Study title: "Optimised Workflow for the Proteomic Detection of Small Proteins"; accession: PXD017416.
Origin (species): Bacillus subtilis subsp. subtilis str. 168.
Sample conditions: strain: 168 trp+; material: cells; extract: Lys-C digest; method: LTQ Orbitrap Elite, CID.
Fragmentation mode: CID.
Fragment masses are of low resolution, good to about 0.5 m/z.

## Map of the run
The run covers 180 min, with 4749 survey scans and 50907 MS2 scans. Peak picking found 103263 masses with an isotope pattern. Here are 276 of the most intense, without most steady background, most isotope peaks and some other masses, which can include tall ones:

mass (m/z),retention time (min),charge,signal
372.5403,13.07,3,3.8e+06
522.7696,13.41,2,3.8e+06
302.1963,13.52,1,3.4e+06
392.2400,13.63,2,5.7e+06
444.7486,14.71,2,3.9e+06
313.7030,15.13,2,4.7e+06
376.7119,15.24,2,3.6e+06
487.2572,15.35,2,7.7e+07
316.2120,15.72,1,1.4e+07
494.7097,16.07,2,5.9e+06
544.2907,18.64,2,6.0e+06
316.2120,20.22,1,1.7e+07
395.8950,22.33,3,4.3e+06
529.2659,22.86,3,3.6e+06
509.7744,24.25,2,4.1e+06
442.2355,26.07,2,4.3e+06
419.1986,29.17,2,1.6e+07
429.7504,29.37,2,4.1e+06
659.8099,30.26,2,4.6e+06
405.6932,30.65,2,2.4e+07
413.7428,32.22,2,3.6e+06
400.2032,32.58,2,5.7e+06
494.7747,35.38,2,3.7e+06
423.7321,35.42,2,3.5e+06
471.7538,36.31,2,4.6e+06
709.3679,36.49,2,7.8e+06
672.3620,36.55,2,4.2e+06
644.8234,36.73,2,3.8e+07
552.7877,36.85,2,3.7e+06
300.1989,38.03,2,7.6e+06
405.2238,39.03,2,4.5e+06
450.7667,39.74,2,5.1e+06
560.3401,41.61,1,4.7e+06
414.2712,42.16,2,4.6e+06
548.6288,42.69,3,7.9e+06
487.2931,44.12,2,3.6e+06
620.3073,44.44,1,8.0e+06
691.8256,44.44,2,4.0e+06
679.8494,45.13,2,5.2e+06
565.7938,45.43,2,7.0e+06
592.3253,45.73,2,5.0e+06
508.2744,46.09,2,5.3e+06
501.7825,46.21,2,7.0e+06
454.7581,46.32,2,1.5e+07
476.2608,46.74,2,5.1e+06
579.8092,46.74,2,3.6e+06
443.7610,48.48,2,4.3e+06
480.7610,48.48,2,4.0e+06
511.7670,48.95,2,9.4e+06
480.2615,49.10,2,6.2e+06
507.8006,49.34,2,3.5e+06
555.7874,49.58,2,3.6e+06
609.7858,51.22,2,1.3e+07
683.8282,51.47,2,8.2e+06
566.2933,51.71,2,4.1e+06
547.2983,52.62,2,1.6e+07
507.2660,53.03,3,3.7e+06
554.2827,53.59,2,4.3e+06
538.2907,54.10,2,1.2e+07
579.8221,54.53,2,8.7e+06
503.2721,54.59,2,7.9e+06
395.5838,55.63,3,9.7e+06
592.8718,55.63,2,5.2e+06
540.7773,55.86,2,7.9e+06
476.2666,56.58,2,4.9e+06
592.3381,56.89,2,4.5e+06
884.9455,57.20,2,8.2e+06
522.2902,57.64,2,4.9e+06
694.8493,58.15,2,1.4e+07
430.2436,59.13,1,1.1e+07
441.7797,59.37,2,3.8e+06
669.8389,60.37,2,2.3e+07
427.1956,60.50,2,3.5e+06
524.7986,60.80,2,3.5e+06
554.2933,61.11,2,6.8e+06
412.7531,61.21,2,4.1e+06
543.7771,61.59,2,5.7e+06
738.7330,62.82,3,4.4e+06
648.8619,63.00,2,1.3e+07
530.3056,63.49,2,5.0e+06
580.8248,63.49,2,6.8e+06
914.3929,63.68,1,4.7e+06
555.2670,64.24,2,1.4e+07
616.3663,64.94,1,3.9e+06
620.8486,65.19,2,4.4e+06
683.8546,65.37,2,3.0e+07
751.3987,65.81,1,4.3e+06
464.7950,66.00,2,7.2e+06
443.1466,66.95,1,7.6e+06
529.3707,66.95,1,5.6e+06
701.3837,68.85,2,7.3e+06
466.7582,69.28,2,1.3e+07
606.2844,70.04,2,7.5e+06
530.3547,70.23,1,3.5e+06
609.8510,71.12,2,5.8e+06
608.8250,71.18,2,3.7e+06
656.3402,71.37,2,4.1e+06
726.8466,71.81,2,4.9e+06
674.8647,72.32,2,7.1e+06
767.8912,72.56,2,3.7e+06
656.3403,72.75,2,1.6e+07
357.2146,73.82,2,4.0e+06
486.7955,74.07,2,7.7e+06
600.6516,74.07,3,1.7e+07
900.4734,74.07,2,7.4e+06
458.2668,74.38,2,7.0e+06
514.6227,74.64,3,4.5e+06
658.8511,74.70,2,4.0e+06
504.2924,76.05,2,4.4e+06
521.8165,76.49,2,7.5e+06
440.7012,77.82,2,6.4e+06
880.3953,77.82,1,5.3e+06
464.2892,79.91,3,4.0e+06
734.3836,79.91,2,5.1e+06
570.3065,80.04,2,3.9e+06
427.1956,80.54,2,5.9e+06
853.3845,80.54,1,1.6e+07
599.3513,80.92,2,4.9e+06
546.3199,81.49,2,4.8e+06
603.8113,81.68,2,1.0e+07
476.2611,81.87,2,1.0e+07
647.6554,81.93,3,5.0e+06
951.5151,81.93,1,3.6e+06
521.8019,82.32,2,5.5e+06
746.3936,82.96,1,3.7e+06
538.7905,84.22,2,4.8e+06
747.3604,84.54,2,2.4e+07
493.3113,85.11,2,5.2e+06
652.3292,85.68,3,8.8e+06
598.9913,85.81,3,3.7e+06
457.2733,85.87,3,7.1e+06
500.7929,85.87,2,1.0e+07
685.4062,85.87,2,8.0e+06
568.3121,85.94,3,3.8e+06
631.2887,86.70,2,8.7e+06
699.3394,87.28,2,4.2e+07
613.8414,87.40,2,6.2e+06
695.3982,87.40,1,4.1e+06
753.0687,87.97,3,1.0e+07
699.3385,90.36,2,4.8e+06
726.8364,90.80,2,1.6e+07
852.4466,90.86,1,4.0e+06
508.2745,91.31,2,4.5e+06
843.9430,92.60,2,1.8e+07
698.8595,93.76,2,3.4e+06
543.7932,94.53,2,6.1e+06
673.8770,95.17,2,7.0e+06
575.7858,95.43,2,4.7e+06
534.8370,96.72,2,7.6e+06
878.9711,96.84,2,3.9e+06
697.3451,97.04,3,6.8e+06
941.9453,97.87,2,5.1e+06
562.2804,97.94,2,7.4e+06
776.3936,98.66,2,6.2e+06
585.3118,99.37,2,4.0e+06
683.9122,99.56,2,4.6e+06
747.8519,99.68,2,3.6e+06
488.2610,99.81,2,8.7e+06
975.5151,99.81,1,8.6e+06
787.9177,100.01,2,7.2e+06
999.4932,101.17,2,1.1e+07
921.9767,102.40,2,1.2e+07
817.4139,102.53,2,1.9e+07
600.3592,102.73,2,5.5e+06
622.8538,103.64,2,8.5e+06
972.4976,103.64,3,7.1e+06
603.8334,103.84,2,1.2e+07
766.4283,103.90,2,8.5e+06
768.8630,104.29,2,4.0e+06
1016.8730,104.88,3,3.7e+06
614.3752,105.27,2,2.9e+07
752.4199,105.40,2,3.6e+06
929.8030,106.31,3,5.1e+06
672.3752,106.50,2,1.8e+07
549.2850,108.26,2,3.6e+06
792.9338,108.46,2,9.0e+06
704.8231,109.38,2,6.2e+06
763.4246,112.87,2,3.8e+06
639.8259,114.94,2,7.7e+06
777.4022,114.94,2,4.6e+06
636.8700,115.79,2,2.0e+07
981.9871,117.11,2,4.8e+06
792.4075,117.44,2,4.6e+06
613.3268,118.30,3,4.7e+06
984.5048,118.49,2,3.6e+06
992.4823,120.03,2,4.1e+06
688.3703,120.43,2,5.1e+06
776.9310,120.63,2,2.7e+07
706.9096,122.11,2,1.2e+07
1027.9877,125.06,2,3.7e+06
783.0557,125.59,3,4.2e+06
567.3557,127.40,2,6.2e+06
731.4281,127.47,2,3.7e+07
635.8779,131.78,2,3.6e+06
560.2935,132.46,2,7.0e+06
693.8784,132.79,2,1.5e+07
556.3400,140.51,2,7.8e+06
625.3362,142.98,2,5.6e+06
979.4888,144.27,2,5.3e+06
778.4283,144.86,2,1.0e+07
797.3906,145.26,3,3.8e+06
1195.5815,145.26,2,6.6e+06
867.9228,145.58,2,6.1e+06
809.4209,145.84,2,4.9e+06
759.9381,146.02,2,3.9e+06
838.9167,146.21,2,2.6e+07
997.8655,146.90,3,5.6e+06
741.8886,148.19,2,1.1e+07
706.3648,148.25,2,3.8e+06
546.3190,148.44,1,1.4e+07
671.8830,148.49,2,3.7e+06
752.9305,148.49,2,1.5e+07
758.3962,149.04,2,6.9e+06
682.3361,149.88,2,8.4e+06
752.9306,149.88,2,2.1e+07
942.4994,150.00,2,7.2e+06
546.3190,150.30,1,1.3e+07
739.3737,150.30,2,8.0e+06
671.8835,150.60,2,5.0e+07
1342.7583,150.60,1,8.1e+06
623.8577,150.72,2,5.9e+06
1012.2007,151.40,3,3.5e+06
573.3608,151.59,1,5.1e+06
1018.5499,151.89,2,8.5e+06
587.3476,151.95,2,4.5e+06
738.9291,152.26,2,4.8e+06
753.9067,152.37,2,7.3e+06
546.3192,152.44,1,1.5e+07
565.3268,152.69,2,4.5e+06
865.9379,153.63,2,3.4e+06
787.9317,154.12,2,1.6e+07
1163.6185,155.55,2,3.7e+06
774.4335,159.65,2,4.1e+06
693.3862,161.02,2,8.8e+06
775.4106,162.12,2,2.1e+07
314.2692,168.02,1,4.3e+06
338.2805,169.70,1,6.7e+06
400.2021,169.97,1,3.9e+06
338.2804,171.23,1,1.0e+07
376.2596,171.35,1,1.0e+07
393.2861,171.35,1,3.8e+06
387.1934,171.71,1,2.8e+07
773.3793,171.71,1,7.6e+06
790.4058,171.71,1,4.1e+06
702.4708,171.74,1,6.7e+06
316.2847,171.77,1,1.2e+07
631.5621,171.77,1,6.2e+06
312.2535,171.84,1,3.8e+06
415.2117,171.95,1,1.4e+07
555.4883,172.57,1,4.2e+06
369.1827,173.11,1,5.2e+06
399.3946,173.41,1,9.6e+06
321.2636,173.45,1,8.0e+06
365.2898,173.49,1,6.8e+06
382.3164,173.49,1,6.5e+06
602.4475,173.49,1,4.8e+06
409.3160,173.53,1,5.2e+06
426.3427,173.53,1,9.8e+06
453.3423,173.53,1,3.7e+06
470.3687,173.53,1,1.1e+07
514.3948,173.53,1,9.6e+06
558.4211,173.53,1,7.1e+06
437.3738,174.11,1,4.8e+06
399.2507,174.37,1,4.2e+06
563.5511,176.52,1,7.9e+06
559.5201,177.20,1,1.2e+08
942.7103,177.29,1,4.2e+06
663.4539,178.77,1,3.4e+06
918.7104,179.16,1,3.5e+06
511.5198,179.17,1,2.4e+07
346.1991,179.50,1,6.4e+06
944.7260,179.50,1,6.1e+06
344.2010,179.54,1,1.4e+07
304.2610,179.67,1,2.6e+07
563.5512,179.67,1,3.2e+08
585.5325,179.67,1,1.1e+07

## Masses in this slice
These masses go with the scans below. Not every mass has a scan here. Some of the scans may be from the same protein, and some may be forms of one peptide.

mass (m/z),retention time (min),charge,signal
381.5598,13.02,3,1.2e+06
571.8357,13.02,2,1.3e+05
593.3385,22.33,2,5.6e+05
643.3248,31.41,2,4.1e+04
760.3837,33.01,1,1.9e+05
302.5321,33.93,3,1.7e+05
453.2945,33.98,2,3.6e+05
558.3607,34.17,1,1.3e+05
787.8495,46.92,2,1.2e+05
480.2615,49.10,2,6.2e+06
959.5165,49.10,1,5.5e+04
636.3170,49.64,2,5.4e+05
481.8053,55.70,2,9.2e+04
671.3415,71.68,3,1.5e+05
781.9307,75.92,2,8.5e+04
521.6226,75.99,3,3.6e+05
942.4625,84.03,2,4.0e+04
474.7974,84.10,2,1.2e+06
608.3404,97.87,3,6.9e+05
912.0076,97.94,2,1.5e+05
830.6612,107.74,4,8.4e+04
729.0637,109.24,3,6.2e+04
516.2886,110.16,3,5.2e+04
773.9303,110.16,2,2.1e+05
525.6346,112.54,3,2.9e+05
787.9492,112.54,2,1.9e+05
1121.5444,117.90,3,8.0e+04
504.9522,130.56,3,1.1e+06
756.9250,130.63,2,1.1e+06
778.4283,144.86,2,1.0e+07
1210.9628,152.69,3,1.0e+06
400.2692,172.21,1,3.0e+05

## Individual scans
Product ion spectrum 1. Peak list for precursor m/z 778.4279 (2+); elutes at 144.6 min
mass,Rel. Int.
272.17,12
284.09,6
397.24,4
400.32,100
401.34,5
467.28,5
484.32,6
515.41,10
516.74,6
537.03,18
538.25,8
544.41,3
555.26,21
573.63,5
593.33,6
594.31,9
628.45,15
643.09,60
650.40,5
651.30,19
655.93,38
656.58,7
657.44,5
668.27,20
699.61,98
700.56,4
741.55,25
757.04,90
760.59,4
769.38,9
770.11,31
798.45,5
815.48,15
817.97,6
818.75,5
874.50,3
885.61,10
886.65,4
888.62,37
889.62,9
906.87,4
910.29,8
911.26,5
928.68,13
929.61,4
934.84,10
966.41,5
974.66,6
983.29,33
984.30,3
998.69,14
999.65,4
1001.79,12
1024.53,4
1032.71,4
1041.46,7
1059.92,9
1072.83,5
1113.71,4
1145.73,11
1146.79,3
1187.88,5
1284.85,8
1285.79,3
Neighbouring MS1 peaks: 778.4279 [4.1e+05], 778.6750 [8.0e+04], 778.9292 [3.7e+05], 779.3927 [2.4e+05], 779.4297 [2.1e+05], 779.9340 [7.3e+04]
Suggested sequence: (+43.01)-DLPDALFIIDPRK, moderate, 65%
Protein: Small ribosomal subunit protein uS2 (rpsB, P21464), if the peptide is right
Assigned peaks: 272.17 [b2], 400.32 [y3], 401.34 [y3 M+1], 467.28 [b4-NH3], 484.32 [b4], 515.41 [y4], 537.03 [y9^2], 555.26 [b5], 594.31 [y10^2], 628.45 [y5], 643.09 [y11^2], 650.40 [b6-H2O], 668.27 [b6], 699.61 [y12^2], 741.55 [y6], 769.38 [parent-H2O^2], 798.45 [b7-NH3], 815.48 [b7], 888.62 [y7], 889.62 [y7 M+1], 928.68 [b8], 929.61 [b8 M+1], 1001.79 [y8], 1072.83 [y9], 1187.88 [y10], 1284.85 [y11], 1285.79 [y11 M+1]

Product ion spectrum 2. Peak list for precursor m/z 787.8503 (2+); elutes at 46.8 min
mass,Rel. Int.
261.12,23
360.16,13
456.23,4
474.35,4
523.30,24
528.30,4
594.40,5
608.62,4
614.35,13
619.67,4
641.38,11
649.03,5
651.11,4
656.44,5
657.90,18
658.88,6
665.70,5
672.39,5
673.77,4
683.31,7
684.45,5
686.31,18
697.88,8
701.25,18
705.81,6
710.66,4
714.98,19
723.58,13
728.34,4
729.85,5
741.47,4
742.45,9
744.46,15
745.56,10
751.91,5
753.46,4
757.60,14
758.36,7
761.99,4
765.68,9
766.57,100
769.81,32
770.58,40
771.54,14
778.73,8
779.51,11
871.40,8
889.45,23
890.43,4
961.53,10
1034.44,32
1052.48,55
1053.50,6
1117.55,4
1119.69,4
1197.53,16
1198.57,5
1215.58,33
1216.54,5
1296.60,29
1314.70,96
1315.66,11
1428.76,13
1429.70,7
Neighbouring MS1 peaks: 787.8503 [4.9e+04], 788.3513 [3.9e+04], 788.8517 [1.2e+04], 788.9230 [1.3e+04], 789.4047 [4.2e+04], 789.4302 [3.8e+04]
Suggested sequence: EEAQRSGMYYVNQ, very strong, 99%
Protein: Small ribosomal subunit protein uS2 (rpsB, P21464)
Assigned peaks: 261.12 [y2], 360.16 [y3], 523.30 [y4], 614.35 [b5], 657.90 [b11^2], 683.31 [b6-H2O], 686.31 [y5], 701.25 [b6], 723.58 [y12^2], 741.47 [b7-NH3], 758.36 [b7], 778.73 [parent-H2O^2], 871.40 [b8-H2O], 889.45 [b8], 890.43 [b8 M+1], 961.53 [y8], 1034.44 [b9-H2O], 1052.48 [b9], 1053.50 [b9 M+1], 1117.55 [y9], 1197.53 [b10-H2O], 1215.58 [b10], 1216.54 [b10 M+1], 1296.60 [b11-H2O], 1314.70 [b11], 1315.66 [b11 M+1], 1428.76 [b12], 1429.70 [b12 M+1]

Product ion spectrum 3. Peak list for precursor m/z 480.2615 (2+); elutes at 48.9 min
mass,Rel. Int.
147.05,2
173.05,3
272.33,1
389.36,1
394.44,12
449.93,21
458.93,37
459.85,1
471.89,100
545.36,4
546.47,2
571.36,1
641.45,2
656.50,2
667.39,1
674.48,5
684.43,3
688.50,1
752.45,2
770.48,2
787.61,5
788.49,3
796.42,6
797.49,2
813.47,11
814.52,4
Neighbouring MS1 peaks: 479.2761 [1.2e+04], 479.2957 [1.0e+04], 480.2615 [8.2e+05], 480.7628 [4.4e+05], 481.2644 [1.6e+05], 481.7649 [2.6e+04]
Suggested sequence: (+43.01)-ELERLEK, strong, 90%
Protein: Small ribosomal subunit protein uS2 (rpsB, P21464) (or a close relative)
Assigned peaks: 173.05 [b1], 389.36 [y3], 394.44 [y6^2], 545.36 [y4], 546.47 [y4 M+1], 571.36 [b4], 667.39 [b5-NH3], 674.48 [y5], 684.43 [b5], 770.48 [y6-NH3], 787.61 [y6], 788.49 [y6 M+1], 796.42 [b6-NH3], 797.49 [b6-NH3 M+1], 813.47 [b6], 814.52 [b6 M+1]

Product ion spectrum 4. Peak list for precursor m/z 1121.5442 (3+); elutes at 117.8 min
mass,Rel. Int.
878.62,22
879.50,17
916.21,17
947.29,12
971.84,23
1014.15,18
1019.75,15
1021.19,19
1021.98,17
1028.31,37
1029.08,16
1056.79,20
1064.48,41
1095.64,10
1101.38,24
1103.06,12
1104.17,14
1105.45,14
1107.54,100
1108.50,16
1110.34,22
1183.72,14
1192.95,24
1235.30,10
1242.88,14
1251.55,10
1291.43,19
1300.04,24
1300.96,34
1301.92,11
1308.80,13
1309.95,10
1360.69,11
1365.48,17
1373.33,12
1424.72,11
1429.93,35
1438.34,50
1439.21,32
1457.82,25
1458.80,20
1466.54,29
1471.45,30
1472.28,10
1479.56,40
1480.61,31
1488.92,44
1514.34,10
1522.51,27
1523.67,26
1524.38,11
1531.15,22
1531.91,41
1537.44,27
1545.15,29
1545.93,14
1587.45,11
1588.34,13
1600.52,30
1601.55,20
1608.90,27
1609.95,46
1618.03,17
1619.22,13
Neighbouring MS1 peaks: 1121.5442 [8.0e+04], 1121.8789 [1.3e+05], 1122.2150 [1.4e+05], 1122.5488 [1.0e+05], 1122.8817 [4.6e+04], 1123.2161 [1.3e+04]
Suggested sequence: (+43.01)-EEAQRSGMYYVNQRWLGGTLTNFETIQK, very weak, 35%
Protein: Small ribosomal subunit protein uS2 (rpsB, P21464), if the peptide is right
Assigned peaks: 878.62 [b14^2], 1028.31 [b16^2], 1056.79 [b17^2], 1064.48 [y27^3], 1095.64 [b9], 1242.88 [b21^2], 1251.55 [y11], 1308.80 [y12], 1309.95 [y12 M+1], 1373.33 [b23^2], 1471.45 [b12], 1472.28 [b12 M+1], 1608.90 [b27^2]

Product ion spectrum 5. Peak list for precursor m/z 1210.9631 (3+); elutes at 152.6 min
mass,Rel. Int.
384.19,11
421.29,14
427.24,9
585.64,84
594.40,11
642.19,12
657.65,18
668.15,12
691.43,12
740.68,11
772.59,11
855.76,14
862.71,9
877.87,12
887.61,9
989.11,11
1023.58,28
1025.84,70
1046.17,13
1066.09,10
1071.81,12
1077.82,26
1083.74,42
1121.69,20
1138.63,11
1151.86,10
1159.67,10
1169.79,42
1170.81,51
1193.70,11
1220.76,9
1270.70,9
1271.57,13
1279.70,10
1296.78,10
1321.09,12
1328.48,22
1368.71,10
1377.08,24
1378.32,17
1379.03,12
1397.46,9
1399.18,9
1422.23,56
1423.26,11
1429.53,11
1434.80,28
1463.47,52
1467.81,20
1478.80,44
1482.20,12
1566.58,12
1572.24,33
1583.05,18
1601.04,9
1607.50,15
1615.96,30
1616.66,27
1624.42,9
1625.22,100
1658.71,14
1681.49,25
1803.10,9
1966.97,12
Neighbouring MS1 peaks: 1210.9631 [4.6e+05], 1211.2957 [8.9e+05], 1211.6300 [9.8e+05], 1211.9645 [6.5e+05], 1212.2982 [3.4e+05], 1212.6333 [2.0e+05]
Suggested sequence: (+43.01)-LNIPIIGIVDTNC(+57.02)DPDEIDVVIPANDDAIRAVK, very weak, 30%
Protein: Small ribosomal subunit protein uS2 (rpsB, P21464), if the peptide is right
Assigned peaks: 384.19 [b3], 585.64 [y11^2], 594.40 [b5], 642.19 [y12^2], 657.65 [y6], 691.43 [y13^2], 772.59 [y7], 887.61 [y8], 1025.84 [y19^2], 1169.79 [y11], 1270.70 [y23^2], 1328.48 [y24^2], 1368.71 [y25-H2O^2], 1478.80 [b27-H2O^2], 1624.42 [y30^2]

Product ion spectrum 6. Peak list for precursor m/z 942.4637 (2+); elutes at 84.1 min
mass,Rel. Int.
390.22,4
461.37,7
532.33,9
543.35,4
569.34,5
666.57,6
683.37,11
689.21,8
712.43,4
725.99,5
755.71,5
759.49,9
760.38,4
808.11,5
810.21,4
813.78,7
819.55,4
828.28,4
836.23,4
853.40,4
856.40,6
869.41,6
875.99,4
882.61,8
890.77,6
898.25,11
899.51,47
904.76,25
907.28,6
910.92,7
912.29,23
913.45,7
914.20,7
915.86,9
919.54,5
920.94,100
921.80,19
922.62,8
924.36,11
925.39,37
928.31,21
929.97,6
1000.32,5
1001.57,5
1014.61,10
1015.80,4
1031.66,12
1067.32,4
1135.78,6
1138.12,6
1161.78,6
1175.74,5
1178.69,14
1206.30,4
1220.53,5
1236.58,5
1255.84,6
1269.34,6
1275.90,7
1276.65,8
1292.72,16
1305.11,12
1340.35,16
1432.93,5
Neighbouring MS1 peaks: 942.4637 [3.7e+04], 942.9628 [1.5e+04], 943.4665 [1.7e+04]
Suggested sequence: VEEAYNFTK(+43.01)NLAAEGGK, strong, 85%
Protein: Small ribosomal subunit protein uS2 (rpsB, P21464)
Assigned peaks: 390.22 [y4], 461.37 [y5], 532.33 [y6], 759.49 [y8], 760.38 [y8 M+1], 853.40 [b7], 1014.61 [y10-NH3], 1015.80 [y10-NH3 M+1], 1031.66 [y10], 1178.69 [y11], 1292.72 [y12]

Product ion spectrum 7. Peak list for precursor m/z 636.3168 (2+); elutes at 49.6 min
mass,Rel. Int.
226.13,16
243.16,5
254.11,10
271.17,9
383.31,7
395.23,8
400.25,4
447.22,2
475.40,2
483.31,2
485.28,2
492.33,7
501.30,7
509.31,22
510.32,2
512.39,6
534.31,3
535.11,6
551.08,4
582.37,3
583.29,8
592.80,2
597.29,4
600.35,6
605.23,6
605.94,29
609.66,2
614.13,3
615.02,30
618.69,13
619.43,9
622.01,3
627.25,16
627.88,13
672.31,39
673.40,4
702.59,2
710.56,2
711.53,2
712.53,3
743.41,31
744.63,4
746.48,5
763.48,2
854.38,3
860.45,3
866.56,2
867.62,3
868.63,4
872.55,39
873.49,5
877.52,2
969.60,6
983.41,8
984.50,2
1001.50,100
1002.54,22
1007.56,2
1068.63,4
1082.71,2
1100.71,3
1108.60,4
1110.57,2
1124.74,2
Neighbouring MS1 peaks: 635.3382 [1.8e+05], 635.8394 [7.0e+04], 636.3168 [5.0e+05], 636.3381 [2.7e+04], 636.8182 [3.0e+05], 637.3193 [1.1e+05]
Suggested sequence: (+43.01)-KVEEAYNFTK, moderate, 65%; else K(+43.01)VEEAYNFTK, very weak, 25%
Protein: Small ribosomal subunit protein uS2 (rpsB, P21464)
Assigned peaks (best match): 243.16 [a2], 254.11 [b2-NH3], 271.17 [b2], 383.31 [b3-NH3], 395.23 [y3], 400.25 [b3], 509.31 [y4], 510.32 [y4 M+1], 512.39 [b4-NH3], 582.37 [b5-H2O], 583.29 [b5-NH3], 600.35 [b5], 627.25 [parent-H2O^2], 672.31 [y5], 673.40 [y5 M+1], 743.41 [y6], 763.48 [b6], 854.38 [y7-H2O], 860.45 [b7-NH3], 872.55 [y7], 873.49 [y7 M+1], 877.52 [b7], 983.41 [y8-H2O], 1001.50 [y8], 1002.54 [y8 M+1], 1007.56 [b8-NH3], 1100.71 [y9], 1108.60 [b9-NH3]

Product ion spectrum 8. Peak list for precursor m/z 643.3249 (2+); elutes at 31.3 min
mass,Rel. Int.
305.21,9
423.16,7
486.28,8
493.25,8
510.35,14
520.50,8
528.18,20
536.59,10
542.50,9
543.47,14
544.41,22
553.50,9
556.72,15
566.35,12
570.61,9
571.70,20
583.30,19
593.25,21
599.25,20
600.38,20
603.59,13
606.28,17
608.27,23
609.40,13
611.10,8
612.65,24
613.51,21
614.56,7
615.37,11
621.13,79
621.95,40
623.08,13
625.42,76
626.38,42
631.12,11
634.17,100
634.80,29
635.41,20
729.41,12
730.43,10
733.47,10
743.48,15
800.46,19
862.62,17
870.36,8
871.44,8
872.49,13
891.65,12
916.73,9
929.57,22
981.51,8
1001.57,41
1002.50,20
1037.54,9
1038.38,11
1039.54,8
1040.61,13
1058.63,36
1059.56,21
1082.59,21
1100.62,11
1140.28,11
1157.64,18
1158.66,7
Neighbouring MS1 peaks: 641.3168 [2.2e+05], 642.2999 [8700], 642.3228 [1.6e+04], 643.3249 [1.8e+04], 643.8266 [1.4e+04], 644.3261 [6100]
Suggested sequence: no reliable match

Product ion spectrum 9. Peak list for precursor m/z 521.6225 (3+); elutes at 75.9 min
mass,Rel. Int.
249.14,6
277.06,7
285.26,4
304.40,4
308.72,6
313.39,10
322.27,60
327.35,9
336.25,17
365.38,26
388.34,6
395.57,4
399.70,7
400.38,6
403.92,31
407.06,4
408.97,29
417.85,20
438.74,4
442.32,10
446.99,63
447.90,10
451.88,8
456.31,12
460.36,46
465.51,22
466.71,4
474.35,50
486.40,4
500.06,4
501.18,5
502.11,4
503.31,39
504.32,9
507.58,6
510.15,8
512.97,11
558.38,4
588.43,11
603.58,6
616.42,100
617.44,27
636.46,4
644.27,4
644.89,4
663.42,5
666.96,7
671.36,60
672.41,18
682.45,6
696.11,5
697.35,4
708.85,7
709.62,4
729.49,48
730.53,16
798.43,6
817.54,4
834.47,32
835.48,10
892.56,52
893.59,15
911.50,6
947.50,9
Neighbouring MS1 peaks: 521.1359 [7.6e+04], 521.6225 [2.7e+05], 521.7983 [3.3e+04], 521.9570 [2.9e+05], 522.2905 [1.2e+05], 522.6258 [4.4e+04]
Suggested sequence: TERNGIYIIDLQK, very strong, 99%
Protein: Small ribosomal subunit protein uS2 (rpsB, P21464)
Assigned peaks: 308.72 [y5^2], 327.35 [b6-H2O^2], 336.25 [b6^2], 365.38 [y6^2], 388.34 [y3], 408.97 [b7-H2O^2], 417.85 [b7^2], 446.99 [y7^2], 465.51 [b8-H2O^2], 474.35 [b8^2], 503.31 [y4], 504.32 [y4 M+1], 558.38 [b5], 588.43 [b10^2], 616.42 [y5], 617.44 [y5 M+1], 644.89 [b11^2], 666.96 [y11^2], 671.36 [b6], 672.41 [b6 M+1], 708.85 [b12^2], 729.49 [y6], 730.53 [y6 M+1], 834.47 [b7], 835.48 [b7 M+1], 892.56 [y7], 893.59 [y7 M+1], 947.50 [b8]

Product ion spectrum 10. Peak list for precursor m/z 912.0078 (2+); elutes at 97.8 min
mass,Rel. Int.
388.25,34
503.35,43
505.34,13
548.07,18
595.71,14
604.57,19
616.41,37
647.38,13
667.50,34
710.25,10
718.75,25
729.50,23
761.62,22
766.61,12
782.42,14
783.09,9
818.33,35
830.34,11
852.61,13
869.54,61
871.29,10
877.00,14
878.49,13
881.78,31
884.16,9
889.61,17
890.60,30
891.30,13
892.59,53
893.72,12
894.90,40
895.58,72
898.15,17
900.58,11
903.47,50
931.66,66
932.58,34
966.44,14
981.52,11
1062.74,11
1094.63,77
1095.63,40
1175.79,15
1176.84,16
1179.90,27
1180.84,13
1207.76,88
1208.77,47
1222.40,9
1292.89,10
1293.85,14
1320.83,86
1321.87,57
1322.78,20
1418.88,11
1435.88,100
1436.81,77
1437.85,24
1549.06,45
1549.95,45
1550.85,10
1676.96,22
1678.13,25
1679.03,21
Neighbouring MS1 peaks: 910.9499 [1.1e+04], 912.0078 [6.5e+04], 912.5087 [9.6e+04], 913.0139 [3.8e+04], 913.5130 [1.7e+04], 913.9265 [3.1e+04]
Compared with scan 9, this peptide measures about 260.16 Da heavier. Shared peaks include that scan's y3, y4, y5, y6 and y7. Moved by the same mass, divided by the ion's charge: scan 9's b5 to 818.33 (b7 here), b6 to 931.66 (b8 here), b7 to 1094.63 (b9 here), b7^2 to 548.07 (b9^2 here), b8 to 1207.76 (b10 here).
Suggested sequence: IFTERNGIYIIDLQK, very strong, 99%
Protein: Small ribosomal subunit protein uS2 (rpsB, P21464)
Assigned peaks: 388.25 [y3], 503.35 [y4], 548.07 [b9^2], 604.57 [b10^2], 616.41 [y5], 647.38 [b5], 729.50 [y6], 818.33 [b7], 892.59 [y7], 893.72 [y7 M+1], 931.66 [b8], 932.58 [b8 M+1], 1062.74 [y9], 1094.63 [b9], 1095.63 [b9 M+1], 1176.84 [y10], 1207.76 [b10], 1208.77 [b10 M+1], 1320.83 [b11], 1321.87 [b11 M+1], 1418.88 [b12-NH3], 1435.88 [b12], 1436.81 [b12 M+1], 1549.06 [b13], 1549.95 [b13 M+1], 1676.96 [b14], 1678.13 [b14 M+1]

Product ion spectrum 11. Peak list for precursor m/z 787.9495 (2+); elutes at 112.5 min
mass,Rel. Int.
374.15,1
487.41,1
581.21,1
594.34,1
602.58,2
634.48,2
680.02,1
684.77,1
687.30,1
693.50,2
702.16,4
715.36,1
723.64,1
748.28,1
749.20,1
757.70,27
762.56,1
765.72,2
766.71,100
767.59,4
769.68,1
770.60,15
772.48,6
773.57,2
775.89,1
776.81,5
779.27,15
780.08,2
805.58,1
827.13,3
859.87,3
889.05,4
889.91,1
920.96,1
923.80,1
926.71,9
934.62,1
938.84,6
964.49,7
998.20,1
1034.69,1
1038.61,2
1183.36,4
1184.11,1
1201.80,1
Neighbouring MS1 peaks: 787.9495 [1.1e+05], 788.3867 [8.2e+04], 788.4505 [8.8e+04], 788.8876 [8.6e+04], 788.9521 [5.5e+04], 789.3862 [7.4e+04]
Suggested sequence: ELERLEK(+43.01)FLGGIK, very weak, 35%
Protein: Small ribosomal subunit protein uS2 (rpsB, P21464), if the peptide is right
Assigned peaks: 770.60 [b6], 779.27 [parent-H2O^2]

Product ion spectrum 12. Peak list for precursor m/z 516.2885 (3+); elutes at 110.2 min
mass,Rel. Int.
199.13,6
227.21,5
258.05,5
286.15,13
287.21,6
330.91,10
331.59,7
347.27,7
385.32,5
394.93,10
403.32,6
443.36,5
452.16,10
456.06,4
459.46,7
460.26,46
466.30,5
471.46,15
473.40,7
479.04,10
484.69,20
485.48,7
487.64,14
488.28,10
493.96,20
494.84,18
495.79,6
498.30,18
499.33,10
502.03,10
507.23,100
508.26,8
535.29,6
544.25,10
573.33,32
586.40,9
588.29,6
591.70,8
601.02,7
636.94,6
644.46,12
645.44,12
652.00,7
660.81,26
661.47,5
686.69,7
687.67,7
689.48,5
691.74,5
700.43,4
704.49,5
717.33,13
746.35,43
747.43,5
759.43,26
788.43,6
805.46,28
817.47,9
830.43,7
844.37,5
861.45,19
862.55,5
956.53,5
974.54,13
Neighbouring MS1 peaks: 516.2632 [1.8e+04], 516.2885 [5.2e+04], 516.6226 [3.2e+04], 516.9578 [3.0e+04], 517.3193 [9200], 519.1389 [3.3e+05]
Suggested sequence: LLTSK(+43.01)MADAILEAK, strong, 85%
Protein: Small ribosomal subunit protein uS2 (rpsB, P21464)
Assigned peaks: 199.13 [a2], 227.21 [b2], 347.27 [y3], 394.93 [b7^2], 452.16 [b8^2], 460.26 [y4], 487.64 [b9^2], 544.25 [b10^2], 573.33 [y5], 586.40 [b5], 601.02 [b11^2], 644.46 [y6], 660.81 [y12^2], 700.43 [b6-NH3], 717.33 [b6 or y13^2], 759.43 [y7], 788.43 [b7], 830.43 [y8], 974.54 [b9]

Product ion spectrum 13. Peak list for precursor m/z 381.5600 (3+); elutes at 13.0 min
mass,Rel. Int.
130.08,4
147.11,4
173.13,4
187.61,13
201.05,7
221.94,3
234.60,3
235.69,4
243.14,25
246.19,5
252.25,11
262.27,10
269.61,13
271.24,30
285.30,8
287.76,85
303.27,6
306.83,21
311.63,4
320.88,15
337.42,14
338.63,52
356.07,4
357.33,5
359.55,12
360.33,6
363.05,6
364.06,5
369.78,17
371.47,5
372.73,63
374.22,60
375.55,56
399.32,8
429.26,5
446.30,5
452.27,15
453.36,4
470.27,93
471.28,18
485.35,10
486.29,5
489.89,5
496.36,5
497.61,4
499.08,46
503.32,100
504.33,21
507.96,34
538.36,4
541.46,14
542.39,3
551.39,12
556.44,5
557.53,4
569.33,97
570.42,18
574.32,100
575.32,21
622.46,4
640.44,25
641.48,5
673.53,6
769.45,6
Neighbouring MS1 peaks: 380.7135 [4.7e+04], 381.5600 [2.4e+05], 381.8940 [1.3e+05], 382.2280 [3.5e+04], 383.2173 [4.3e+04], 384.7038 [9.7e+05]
Suggested sequence: ERIAVAEARK, very strong, 99%
Protein: Small ribosomal subunit protein uS2 (rpsB, P21464)
Assigned peaks: 130.08 [y1-NH3], 147.11 [y1], 187.61 [y3^2], 235.69 [b4^2], 252.25 [y4^2], 285.30 [b5^2 or y2-H2O], 287.76 [y5^2], 303.27 [y2], 320.88 [b6^2], 337.42 [y6^2], 338.63 [y9^3], 372.73 [y7^2], 374.22 [y3], 375.55 [parent-H2O^3], 399.32 [b3], 429.26 [y8^2], 452.27 [b4-H2O], 453.36 [b4-H2O M+1], 470.27 [b4], 471.28 [b4 M+1], 485.35 [y4-H2O], 499.08 [b9^2], 503.32 [y4], 504.33 [y4 M+1], 569.33 [b5], 570.42 [b5 M+1], 574.32 [y5], 575.32 [y5 M+1], 640.44 [b6], 641.48 [b6 M+1], 673.53 [y6], 769.45 [b7]

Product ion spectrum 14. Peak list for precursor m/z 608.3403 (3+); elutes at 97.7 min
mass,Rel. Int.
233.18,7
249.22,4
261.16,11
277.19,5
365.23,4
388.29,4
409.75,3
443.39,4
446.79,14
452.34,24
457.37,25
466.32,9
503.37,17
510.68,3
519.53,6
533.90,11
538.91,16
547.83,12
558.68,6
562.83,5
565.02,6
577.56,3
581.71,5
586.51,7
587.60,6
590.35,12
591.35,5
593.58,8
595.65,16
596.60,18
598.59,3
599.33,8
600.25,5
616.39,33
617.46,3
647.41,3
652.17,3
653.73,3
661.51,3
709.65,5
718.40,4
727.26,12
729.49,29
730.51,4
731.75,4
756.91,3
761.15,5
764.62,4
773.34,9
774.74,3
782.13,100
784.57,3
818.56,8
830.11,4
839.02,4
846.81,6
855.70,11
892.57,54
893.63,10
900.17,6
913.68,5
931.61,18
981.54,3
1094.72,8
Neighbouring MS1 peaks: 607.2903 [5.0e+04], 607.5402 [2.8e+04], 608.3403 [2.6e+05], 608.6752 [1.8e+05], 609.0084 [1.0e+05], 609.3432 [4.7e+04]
Same neutral mass as scan 10, at another charge and at about the same time. The peaks in common include that scan's b8, b9, b9^2, y3, y4, y5, y6 and y7.
Suggested sequence: IFTERNGIYIIDLQK, very strong, 99%
Protein: Small ribosomal subunit protein uS2 (rpsB, P21464)
Assigned peaks: 233.18 [a2], 261.16 [b2], 388.29 [y3], 409.75 [b7^2], 446.79 [y7^2], 457.37 [b8-H2O^2], 466.32 [b8^2], 503.37 [y4], 538.91 [b9-H2O^2], 547.83 [b9^2], 595.65 [b10-H2O^2], 616.39 [y5], 617.46 [y5 M+1], 647.41 [b5], 718.40 [b12^2], 729.49 [y6], 730.51 [y6 M+1], 782.13 [y13^2], 818.56 [b7], 839.02 [b14^2], 855.70 [y14^2], 892.57 [y7], 893.63 [y7 M+1], 931.61 [b8], 1094.72 [b9]

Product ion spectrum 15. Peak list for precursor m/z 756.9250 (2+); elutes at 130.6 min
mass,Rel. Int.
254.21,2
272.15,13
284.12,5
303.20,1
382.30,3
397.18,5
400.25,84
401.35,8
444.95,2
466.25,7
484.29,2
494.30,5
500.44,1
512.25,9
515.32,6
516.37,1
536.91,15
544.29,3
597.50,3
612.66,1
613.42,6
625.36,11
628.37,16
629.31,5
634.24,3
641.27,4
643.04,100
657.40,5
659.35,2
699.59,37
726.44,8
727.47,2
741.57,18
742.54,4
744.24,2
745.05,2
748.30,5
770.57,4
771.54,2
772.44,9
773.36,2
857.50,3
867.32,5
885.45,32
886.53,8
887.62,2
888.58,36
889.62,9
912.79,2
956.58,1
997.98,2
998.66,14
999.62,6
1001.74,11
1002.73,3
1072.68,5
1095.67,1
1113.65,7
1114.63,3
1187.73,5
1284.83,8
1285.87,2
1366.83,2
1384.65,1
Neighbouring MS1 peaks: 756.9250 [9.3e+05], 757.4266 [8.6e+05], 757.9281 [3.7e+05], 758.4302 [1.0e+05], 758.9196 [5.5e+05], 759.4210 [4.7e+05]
Suggested sequence: DLPDALFIIDPRK, very strong, 99%
Protein: Small ribosomal subunit protein uS2 (rpsB, P21464)
Assigned peaks: 303.20 [y2], 382.30 [y3-H2O], 400.25 [y3], 401.35 [y3 M+1], 494.30 [b5-H2O], 512.25 [b5], 515.32 [y4], 516.37 [y4 M+1], 536.91 [y9^2], 625.36 [b6], 628.37 [y5], 629.31 [y5 M+1], 643.04 [y11^2], 699.59 [y12^2], 741.57 [y6], 742.54 [y6 M+1], 772.44 [b7], 773.36 [b7 M+1], 857.50 [a8], 885.45 [b8], 886.53 [b8 M+1], 888.58 [y7], 889.62 [y7 M+1], 998.66 [b9], 999.62 [b9 M+1], 1001.74 [y8], 1002.73 [y8 M+1], 1072.68 [y9], 1113.65 [b10], 1114.63 [b10 M+1], 1187.73 [y10], 1284.83 [y11], 1285.87 [y11 M+1], 1366.83 [b12]

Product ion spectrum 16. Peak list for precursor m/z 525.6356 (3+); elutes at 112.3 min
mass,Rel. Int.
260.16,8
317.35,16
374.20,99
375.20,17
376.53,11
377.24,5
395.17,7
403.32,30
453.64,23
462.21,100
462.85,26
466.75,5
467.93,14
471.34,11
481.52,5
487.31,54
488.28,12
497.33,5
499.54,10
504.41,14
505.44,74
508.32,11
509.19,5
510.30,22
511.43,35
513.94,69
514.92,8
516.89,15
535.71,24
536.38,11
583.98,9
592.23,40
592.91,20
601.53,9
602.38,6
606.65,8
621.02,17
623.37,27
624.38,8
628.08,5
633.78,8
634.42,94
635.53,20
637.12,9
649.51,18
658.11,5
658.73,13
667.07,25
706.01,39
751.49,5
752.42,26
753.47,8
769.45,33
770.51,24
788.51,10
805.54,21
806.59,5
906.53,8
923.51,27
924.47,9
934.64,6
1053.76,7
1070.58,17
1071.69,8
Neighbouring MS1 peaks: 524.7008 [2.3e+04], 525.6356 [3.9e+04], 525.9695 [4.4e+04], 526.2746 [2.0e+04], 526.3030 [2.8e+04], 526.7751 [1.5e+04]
Suggested sequence: ELERLEK(+43.01)FLGGIK, strong, 90%
Protein: Small ribosomal subunit protein uS2 (rpsB, P21464)
Assigned peaks: 260.16 [y2], 317.35 [y3], 374.20 [y4], 375.20 [y4 M+1], 403.32 [y7^2], 462.21 [b7-H2O^2], 467.93 [y8^2], 471.34 [b7^2], 487.31 [y5], 488.28 [y5 M+1], 510.30 [b4-H2O], 601.53 [b9^2], 621.02 [b10-H2O^2], 623.37 [b5-H2O], 634.42 [y6], 635.53 [y6 M+1], 649.51 [b11-H2O^2], 667.07 [y11^2], 706.01 [b12-H2O^2], 752.42 [b6-H2O], 753.47 [b6-H2O M+1], 788.51 [y7-NH3], 805.54 [y7], 806.59 [y7 M+1], 923.51 [b7-H2O], 924.47 [b7-H2O M+1], 934.64 [y8], 1070.58 [b8-H2O], 1071.69 [b8-H2O M+1]

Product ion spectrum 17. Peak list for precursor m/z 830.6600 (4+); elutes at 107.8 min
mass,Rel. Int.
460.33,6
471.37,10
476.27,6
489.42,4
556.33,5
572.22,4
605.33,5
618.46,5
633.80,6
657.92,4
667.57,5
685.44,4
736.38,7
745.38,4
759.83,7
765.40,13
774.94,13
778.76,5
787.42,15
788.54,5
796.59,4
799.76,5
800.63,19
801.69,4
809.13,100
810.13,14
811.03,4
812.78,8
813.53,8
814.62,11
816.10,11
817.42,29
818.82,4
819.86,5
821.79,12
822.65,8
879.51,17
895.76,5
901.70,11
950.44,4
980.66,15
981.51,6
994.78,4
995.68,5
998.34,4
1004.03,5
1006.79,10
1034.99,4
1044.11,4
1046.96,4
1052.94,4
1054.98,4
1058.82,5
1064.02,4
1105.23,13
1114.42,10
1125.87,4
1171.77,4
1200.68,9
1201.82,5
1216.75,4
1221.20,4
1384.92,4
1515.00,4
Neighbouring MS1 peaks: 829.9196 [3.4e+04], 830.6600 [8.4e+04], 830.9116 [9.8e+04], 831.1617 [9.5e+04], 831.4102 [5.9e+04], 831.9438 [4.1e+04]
Suggested sequence: EEAQRSGMYYVNQRWLGGTLTNFETIQK, very strong, 99%
Protein: Small ribosomal subunit protein uS2 (rpsB, P21464)
Assigned peaks: 471.37 [y4-H2O], 489.42 [y4], 618.46 [y5], 657.92 [b11^2], 765.40 [y6], 814.62 [b21^3], 879.51 [y7], 901.70 [b23^3], 980.66 [y8], 981.51 [y8 M+1], 1006.79 [b16^2], 1034.99 [b17^2], 1105.23 [b19-H2O^2], 1114.42 [b19^2], 1221.20 [b21^2]

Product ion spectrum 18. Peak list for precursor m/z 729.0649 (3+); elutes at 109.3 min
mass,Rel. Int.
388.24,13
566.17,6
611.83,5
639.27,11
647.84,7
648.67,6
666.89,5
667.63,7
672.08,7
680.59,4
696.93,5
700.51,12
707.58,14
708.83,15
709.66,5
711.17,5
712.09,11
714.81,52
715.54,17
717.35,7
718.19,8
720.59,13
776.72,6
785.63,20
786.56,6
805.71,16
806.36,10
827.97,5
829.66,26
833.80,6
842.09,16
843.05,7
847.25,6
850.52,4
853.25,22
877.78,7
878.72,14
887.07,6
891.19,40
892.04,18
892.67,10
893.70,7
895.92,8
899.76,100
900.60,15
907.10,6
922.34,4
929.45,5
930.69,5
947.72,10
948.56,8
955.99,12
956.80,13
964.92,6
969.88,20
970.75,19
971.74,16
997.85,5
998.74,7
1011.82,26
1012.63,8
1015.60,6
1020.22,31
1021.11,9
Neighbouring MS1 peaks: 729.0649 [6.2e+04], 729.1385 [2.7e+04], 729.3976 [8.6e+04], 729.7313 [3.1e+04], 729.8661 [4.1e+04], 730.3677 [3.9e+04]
Suggested sequence: (+43.01)-RYIFTERNGIYIIDLQK, very weak, 25%
Protein: Small ribosomal subunit protein uS2 (rpsB, P21464), if the peptide is right
Assigned peaks: 388.24 [y3], 666.89 [y11^2], 785.63 [b12^2], 842.09 [b13^2], 853.25 [b6], 899.76 [b14^2], 955.99 [b15^2], 1020.22 [b16^2]

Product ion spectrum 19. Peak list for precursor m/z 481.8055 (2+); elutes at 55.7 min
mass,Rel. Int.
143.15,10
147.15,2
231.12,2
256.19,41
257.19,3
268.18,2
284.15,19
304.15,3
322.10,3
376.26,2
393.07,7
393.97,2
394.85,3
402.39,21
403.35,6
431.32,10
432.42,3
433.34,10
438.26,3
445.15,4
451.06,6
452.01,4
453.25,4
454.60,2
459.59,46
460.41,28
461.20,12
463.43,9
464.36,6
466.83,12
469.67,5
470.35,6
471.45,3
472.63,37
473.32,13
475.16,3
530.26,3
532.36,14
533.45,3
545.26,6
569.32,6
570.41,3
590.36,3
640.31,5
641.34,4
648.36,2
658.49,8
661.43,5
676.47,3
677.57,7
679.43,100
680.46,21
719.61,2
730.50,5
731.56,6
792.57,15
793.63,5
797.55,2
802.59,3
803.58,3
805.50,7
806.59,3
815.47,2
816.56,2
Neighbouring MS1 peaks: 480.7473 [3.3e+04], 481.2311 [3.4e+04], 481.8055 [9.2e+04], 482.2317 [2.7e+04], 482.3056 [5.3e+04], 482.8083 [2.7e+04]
Suggested sequence: (+57.02)-ILFVGTKK, moderate, 80%
Protein: Small ribosomal subunit protein uS2 (rpsB, P21464), if the peptide is right
Assigned peaks: 143.15 [a1], 147.15 [y1], 256.19 [a2], 284.15 [b2], 376.26 [y3], 431.32 [b3], 432.42 [b3 M+1], 433.34 [y4], 472.63 [parent-H2O^2], 532.36 [y5], 533.45 [y5 M+1], 569.32 [b5-H2O], 661.43 [y6-H2O], 679.43 [y6], 680.46 [y6 M+1], 792.57 [y7], 793.63 [y7 M+1], 816.56 [b7]

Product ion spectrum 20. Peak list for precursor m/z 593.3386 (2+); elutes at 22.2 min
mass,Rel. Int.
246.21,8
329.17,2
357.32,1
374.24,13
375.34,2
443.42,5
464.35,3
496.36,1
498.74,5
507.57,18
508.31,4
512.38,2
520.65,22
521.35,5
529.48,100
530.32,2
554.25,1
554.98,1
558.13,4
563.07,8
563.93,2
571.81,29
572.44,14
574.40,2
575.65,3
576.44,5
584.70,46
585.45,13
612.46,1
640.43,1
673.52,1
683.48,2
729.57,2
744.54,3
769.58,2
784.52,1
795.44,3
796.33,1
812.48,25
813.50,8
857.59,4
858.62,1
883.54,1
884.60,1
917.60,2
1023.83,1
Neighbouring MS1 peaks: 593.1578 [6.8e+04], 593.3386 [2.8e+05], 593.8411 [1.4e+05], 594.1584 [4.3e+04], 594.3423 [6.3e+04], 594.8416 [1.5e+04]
Against scan 13, the neutral mass is about 43.00 Da heavier. The peaks in common include scan 13's y3. Shifted by that mass, divided by the ion's charge: that scan's b7 to 812.48, b9^2 to 520.65.
Suggested sequence: (+43.01)-ERIAVAEARK, moderate, 65%
Protein: Small ribosomal subunit protein uS2 (rpsB, P21464), if the peptide is right
Assigned peaks: 374.24 [y3], 375.34 [y3 M+1], 507.57 [y9^2], 520.65 [b9^2], 584.70 [parent-H2O^2], 744.54 [y7], 795.44 [b7-NH3], 796.33 [b7-NH3 M+1], 812.48 [b7], 813.50 [b7 M+1], 857.59 [y8], 858.62 [y8 M+1]

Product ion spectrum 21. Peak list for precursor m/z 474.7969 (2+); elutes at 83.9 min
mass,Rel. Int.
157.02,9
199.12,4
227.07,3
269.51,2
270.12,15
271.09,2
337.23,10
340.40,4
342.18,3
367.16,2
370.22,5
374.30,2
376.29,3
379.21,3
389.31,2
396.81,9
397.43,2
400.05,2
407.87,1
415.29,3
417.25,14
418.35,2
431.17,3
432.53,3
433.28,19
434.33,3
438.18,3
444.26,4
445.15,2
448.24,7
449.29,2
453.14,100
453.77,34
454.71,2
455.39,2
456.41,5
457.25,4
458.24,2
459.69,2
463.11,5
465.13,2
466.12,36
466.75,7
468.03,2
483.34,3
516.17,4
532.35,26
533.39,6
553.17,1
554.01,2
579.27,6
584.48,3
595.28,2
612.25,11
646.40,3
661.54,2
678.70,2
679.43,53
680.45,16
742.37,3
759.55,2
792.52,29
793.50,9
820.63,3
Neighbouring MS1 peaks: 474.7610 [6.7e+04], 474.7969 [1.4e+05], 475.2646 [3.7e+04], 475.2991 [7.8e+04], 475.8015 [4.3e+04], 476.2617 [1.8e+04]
Suggested sequence: (+43.01)-ILFVGTKK, strong, 85%
Protein: Small ribosomal subunit protein uS2 (rpsB, P21464)
Assigned peaks: 157.02 [b1], 270.12 [b2], 376.29 [y3], 396.81 [y7^2], 415.29 [y4-H2O], 417.25 [b3], 418.35 [b3 M+1], 433.28 [y4], 434.33 [y4 M+1], 466.12 [parent-H2O^2], 532.35 [y5], 533.39 [y5 M+1], 646.40 [a6], 679.43 [y6], 680.45 [y6 M+1], 792.52 [y7], 793.50 [y7 M+1]

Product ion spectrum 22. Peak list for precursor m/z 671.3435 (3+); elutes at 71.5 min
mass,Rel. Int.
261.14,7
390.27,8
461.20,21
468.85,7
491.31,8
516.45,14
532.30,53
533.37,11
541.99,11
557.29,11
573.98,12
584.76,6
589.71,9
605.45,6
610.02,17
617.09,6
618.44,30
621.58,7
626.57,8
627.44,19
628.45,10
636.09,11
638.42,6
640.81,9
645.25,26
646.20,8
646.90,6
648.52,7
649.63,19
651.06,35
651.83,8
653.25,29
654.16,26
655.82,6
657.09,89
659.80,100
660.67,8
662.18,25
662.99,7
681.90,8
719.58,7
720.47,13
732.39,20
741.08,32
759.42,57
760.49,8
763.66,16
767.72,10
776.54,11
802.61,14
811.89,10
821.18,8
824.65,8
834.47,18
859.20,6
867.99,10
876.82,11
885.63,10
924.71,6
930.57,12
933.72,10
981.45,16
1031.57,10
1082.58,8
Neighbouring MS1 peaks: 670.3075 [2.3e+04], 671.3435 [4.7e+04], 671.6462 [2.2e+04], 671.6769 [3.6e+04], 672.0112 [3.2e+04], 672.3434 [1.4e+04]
Relative to scan 6, this peptide measures about 128.10 Da heavier. Shared peaks include scan 6's y4, y5, y6, y8 and y10. Moved by the same mass: that scan's b7 to 981.45 (b8 here).
Suggested sequence: KVEEAYNFTK(+43.01)NLAAEGGK, strong, 90%
Protein: Small ribosomal subunit protein uS2 (rpsB, P21464)
Assigned peaks: 261.14 [y3], 390.27 [y4], 461.20 [y5], 491.31 [b8^2], 516.45 [y10^2], 532.30 [y6], 533.37 [y6 M+1], 541.99 [b9^2 or b14^3], 557.29 [b5], 584.76 [b15^3], 589.71 [y11^2 or y16-H2O^3], 618.44 [b10-H2O^2], 627.44 [b10^2 or y7-H2O], 645.25 [y7], 646.20 [y7 M+1], 646.90 [y12^2], 719.58 [y13-H2O^2], 720.47 [b6], 741.08 [b12^2], 759.42 [y8], 760.49 [y8 M+1], 776.54 [b13^2], 811.89 [b14^2], 834.47 [b7], 876.82 [b15^2], 924.71 [b17-H2O^2], 930.57 [y9], 933.72 [b17^2 or y17-H2O^2], 981.45 [b8], 1031.57 [y10], 1082.58 [b9]

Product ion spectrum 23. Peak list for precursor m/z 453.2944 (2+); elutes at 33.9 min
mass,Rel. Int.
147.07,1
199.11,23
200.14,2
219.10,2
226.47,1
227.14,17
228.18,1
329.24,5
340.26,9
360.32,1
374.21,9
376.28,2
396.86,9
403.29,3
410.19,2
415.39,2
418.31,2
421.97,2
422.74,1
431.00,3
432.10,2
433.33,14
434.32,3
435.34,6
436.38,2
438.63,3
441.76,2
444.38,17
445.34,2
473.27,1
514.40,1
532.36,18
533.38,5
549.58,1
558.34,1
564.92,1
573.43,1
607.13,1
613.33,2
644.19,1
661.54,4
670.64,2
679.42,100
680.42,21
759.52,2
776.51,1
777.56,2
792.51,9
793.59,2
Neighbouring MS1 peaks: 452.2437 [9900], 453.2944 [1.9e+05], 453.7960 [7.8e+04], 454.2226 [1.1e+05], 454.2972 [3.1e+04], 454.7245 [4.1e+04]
Relative to scan 21, the neutral mass is about 43.00 Da lighter. The peaks in common include that scan's y4, y5, y6, y7 and y7^2. Moved by the same mass: that scan's b2 to 227.14, b3 to 374.21.
Suggested sequence: ILFVGTKK, very strong, 99%
Protein: Small ribosomal subunit protein uS2 (rpsB, P21464)
Assigned peaks: 199.11 [a2], 227.14 [b2], 340.26 [y6^2], 374.21 [b3], 396.86 [y7^2], 415.39 [y4-H2O], 433.33 [y4], 434.32 [y4 M+1], 444.38 [parent-H2O^2], 532.36 [y5], 533.38 [y5 M+1], 661.54 [y6-H2O], 679.42 [y6], 680.42 [y6 M+1], 792.51 [y7], 793.59 [y7 M+1]

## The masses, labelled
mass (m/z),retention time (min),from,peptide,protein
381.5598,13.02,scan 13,ERIAVAEARK,rpsB
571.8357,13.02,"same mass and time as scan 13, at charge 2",ERIAVAEARK,rpsB
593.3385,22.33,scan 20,(+43.01)-ERIAVAEARK (uncertain),"rpsB, if the peptide is right"
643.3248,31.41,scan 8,unknown,-
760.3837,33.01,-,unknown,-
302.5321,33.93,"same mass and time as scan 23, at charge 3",ILFVGTKK,rpsB
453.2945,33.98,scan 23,ILFVGTKK,rpsB
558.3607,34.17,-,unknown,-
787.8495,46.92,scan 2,EEAQRSGMYYVNQ,rpsB
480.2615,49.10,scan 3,(+43.01)-ELERLEK,rpsB (or a close relative)
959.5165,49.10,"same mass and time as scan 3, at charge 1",(+43.01)-ELERLEK,rpsB (or a close relative)
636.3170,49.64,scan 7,(+43.01)-KVEEAYNFTK (site uncertain),rpsB
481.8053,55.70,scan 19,(+57.02)-ILFVGTKK (uncertain),"rpsB, if the peptide is right"
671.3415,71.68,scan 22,KVEEAYNFTK(+43.01)NLAAEGGK,rpsB
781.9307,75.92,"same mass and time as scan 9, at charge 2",TERNGIYIIDLQK,rpsB
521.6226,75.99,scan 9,TERNGIYIIDLQK,rpsB
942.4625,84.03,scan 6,VEEAYNFTK(+43.01)NLAAEGGK,rpsB
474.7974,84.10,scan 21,(+43.01)-ILFVGTKK,rpsB
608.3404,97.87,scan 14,IFTERNGIYIIDLQK,rpsB
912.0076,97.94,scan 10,IFTERNGIYIIDLQK,rpsB
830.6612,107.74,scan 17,EEAQRSGMYYVNQRWLGGTLTNFETIQK,rpsB
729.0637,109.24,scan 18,(+43.01)-RYIFTERNGIYIIDLQK (only a guess),"rpsB, if the peptide is right"
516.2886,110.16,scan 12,LLTSK(+43.01)MADAILEAK,rpsB
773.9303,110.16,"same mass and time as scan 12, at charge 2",LLTSK(+43.01)MADAILEAK,rpsB
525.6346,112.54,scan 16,ELERLEK(+43.01)FLGGIK,rpsB
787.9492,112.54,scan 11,ELERLEK(+43.01)FLGGIK (only a guess),"rpsB, if the peptide is right"
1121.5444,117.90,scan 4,(+43.01)-EEAQRSGMYYVNQRWLGGTLTNFETIQK (only a guess),"rpsB, if the peptide is right"
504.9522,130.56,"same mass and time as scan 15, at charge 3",DLPDALFIIDPRK,rpsB
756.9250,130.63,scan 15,DLPDALFIIDPRK,rpsB
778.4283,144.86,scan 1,(+43.01)-DLPDALFIIDPRK (uncertain),"rpsB, if the peptide is right"
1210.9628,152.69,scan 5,(+43.01)-LNIPIIGIVDTNC(+57.02)DPDEIDVVIPANDDAIRAVK (only a guess),"rpsB, if the peptide is right"
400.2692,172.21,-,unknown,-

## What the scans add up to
- Scans 2, 3, 6, 7, 9, 10, 12, 13, 14, 15, 16, 17, 21, 22 and 23: 13 peptides of Small ribosomal subunit protein uS2 (rpsB, P21464). These scans cover residues 31-45, 49-74, 82-109, 140-152, 156-178 and 212-225 of its 246 residues. 1 of the peptides could also come from a close relative. Scans 1, 4, 5, 11, 18, 19 and 20 may belong here too.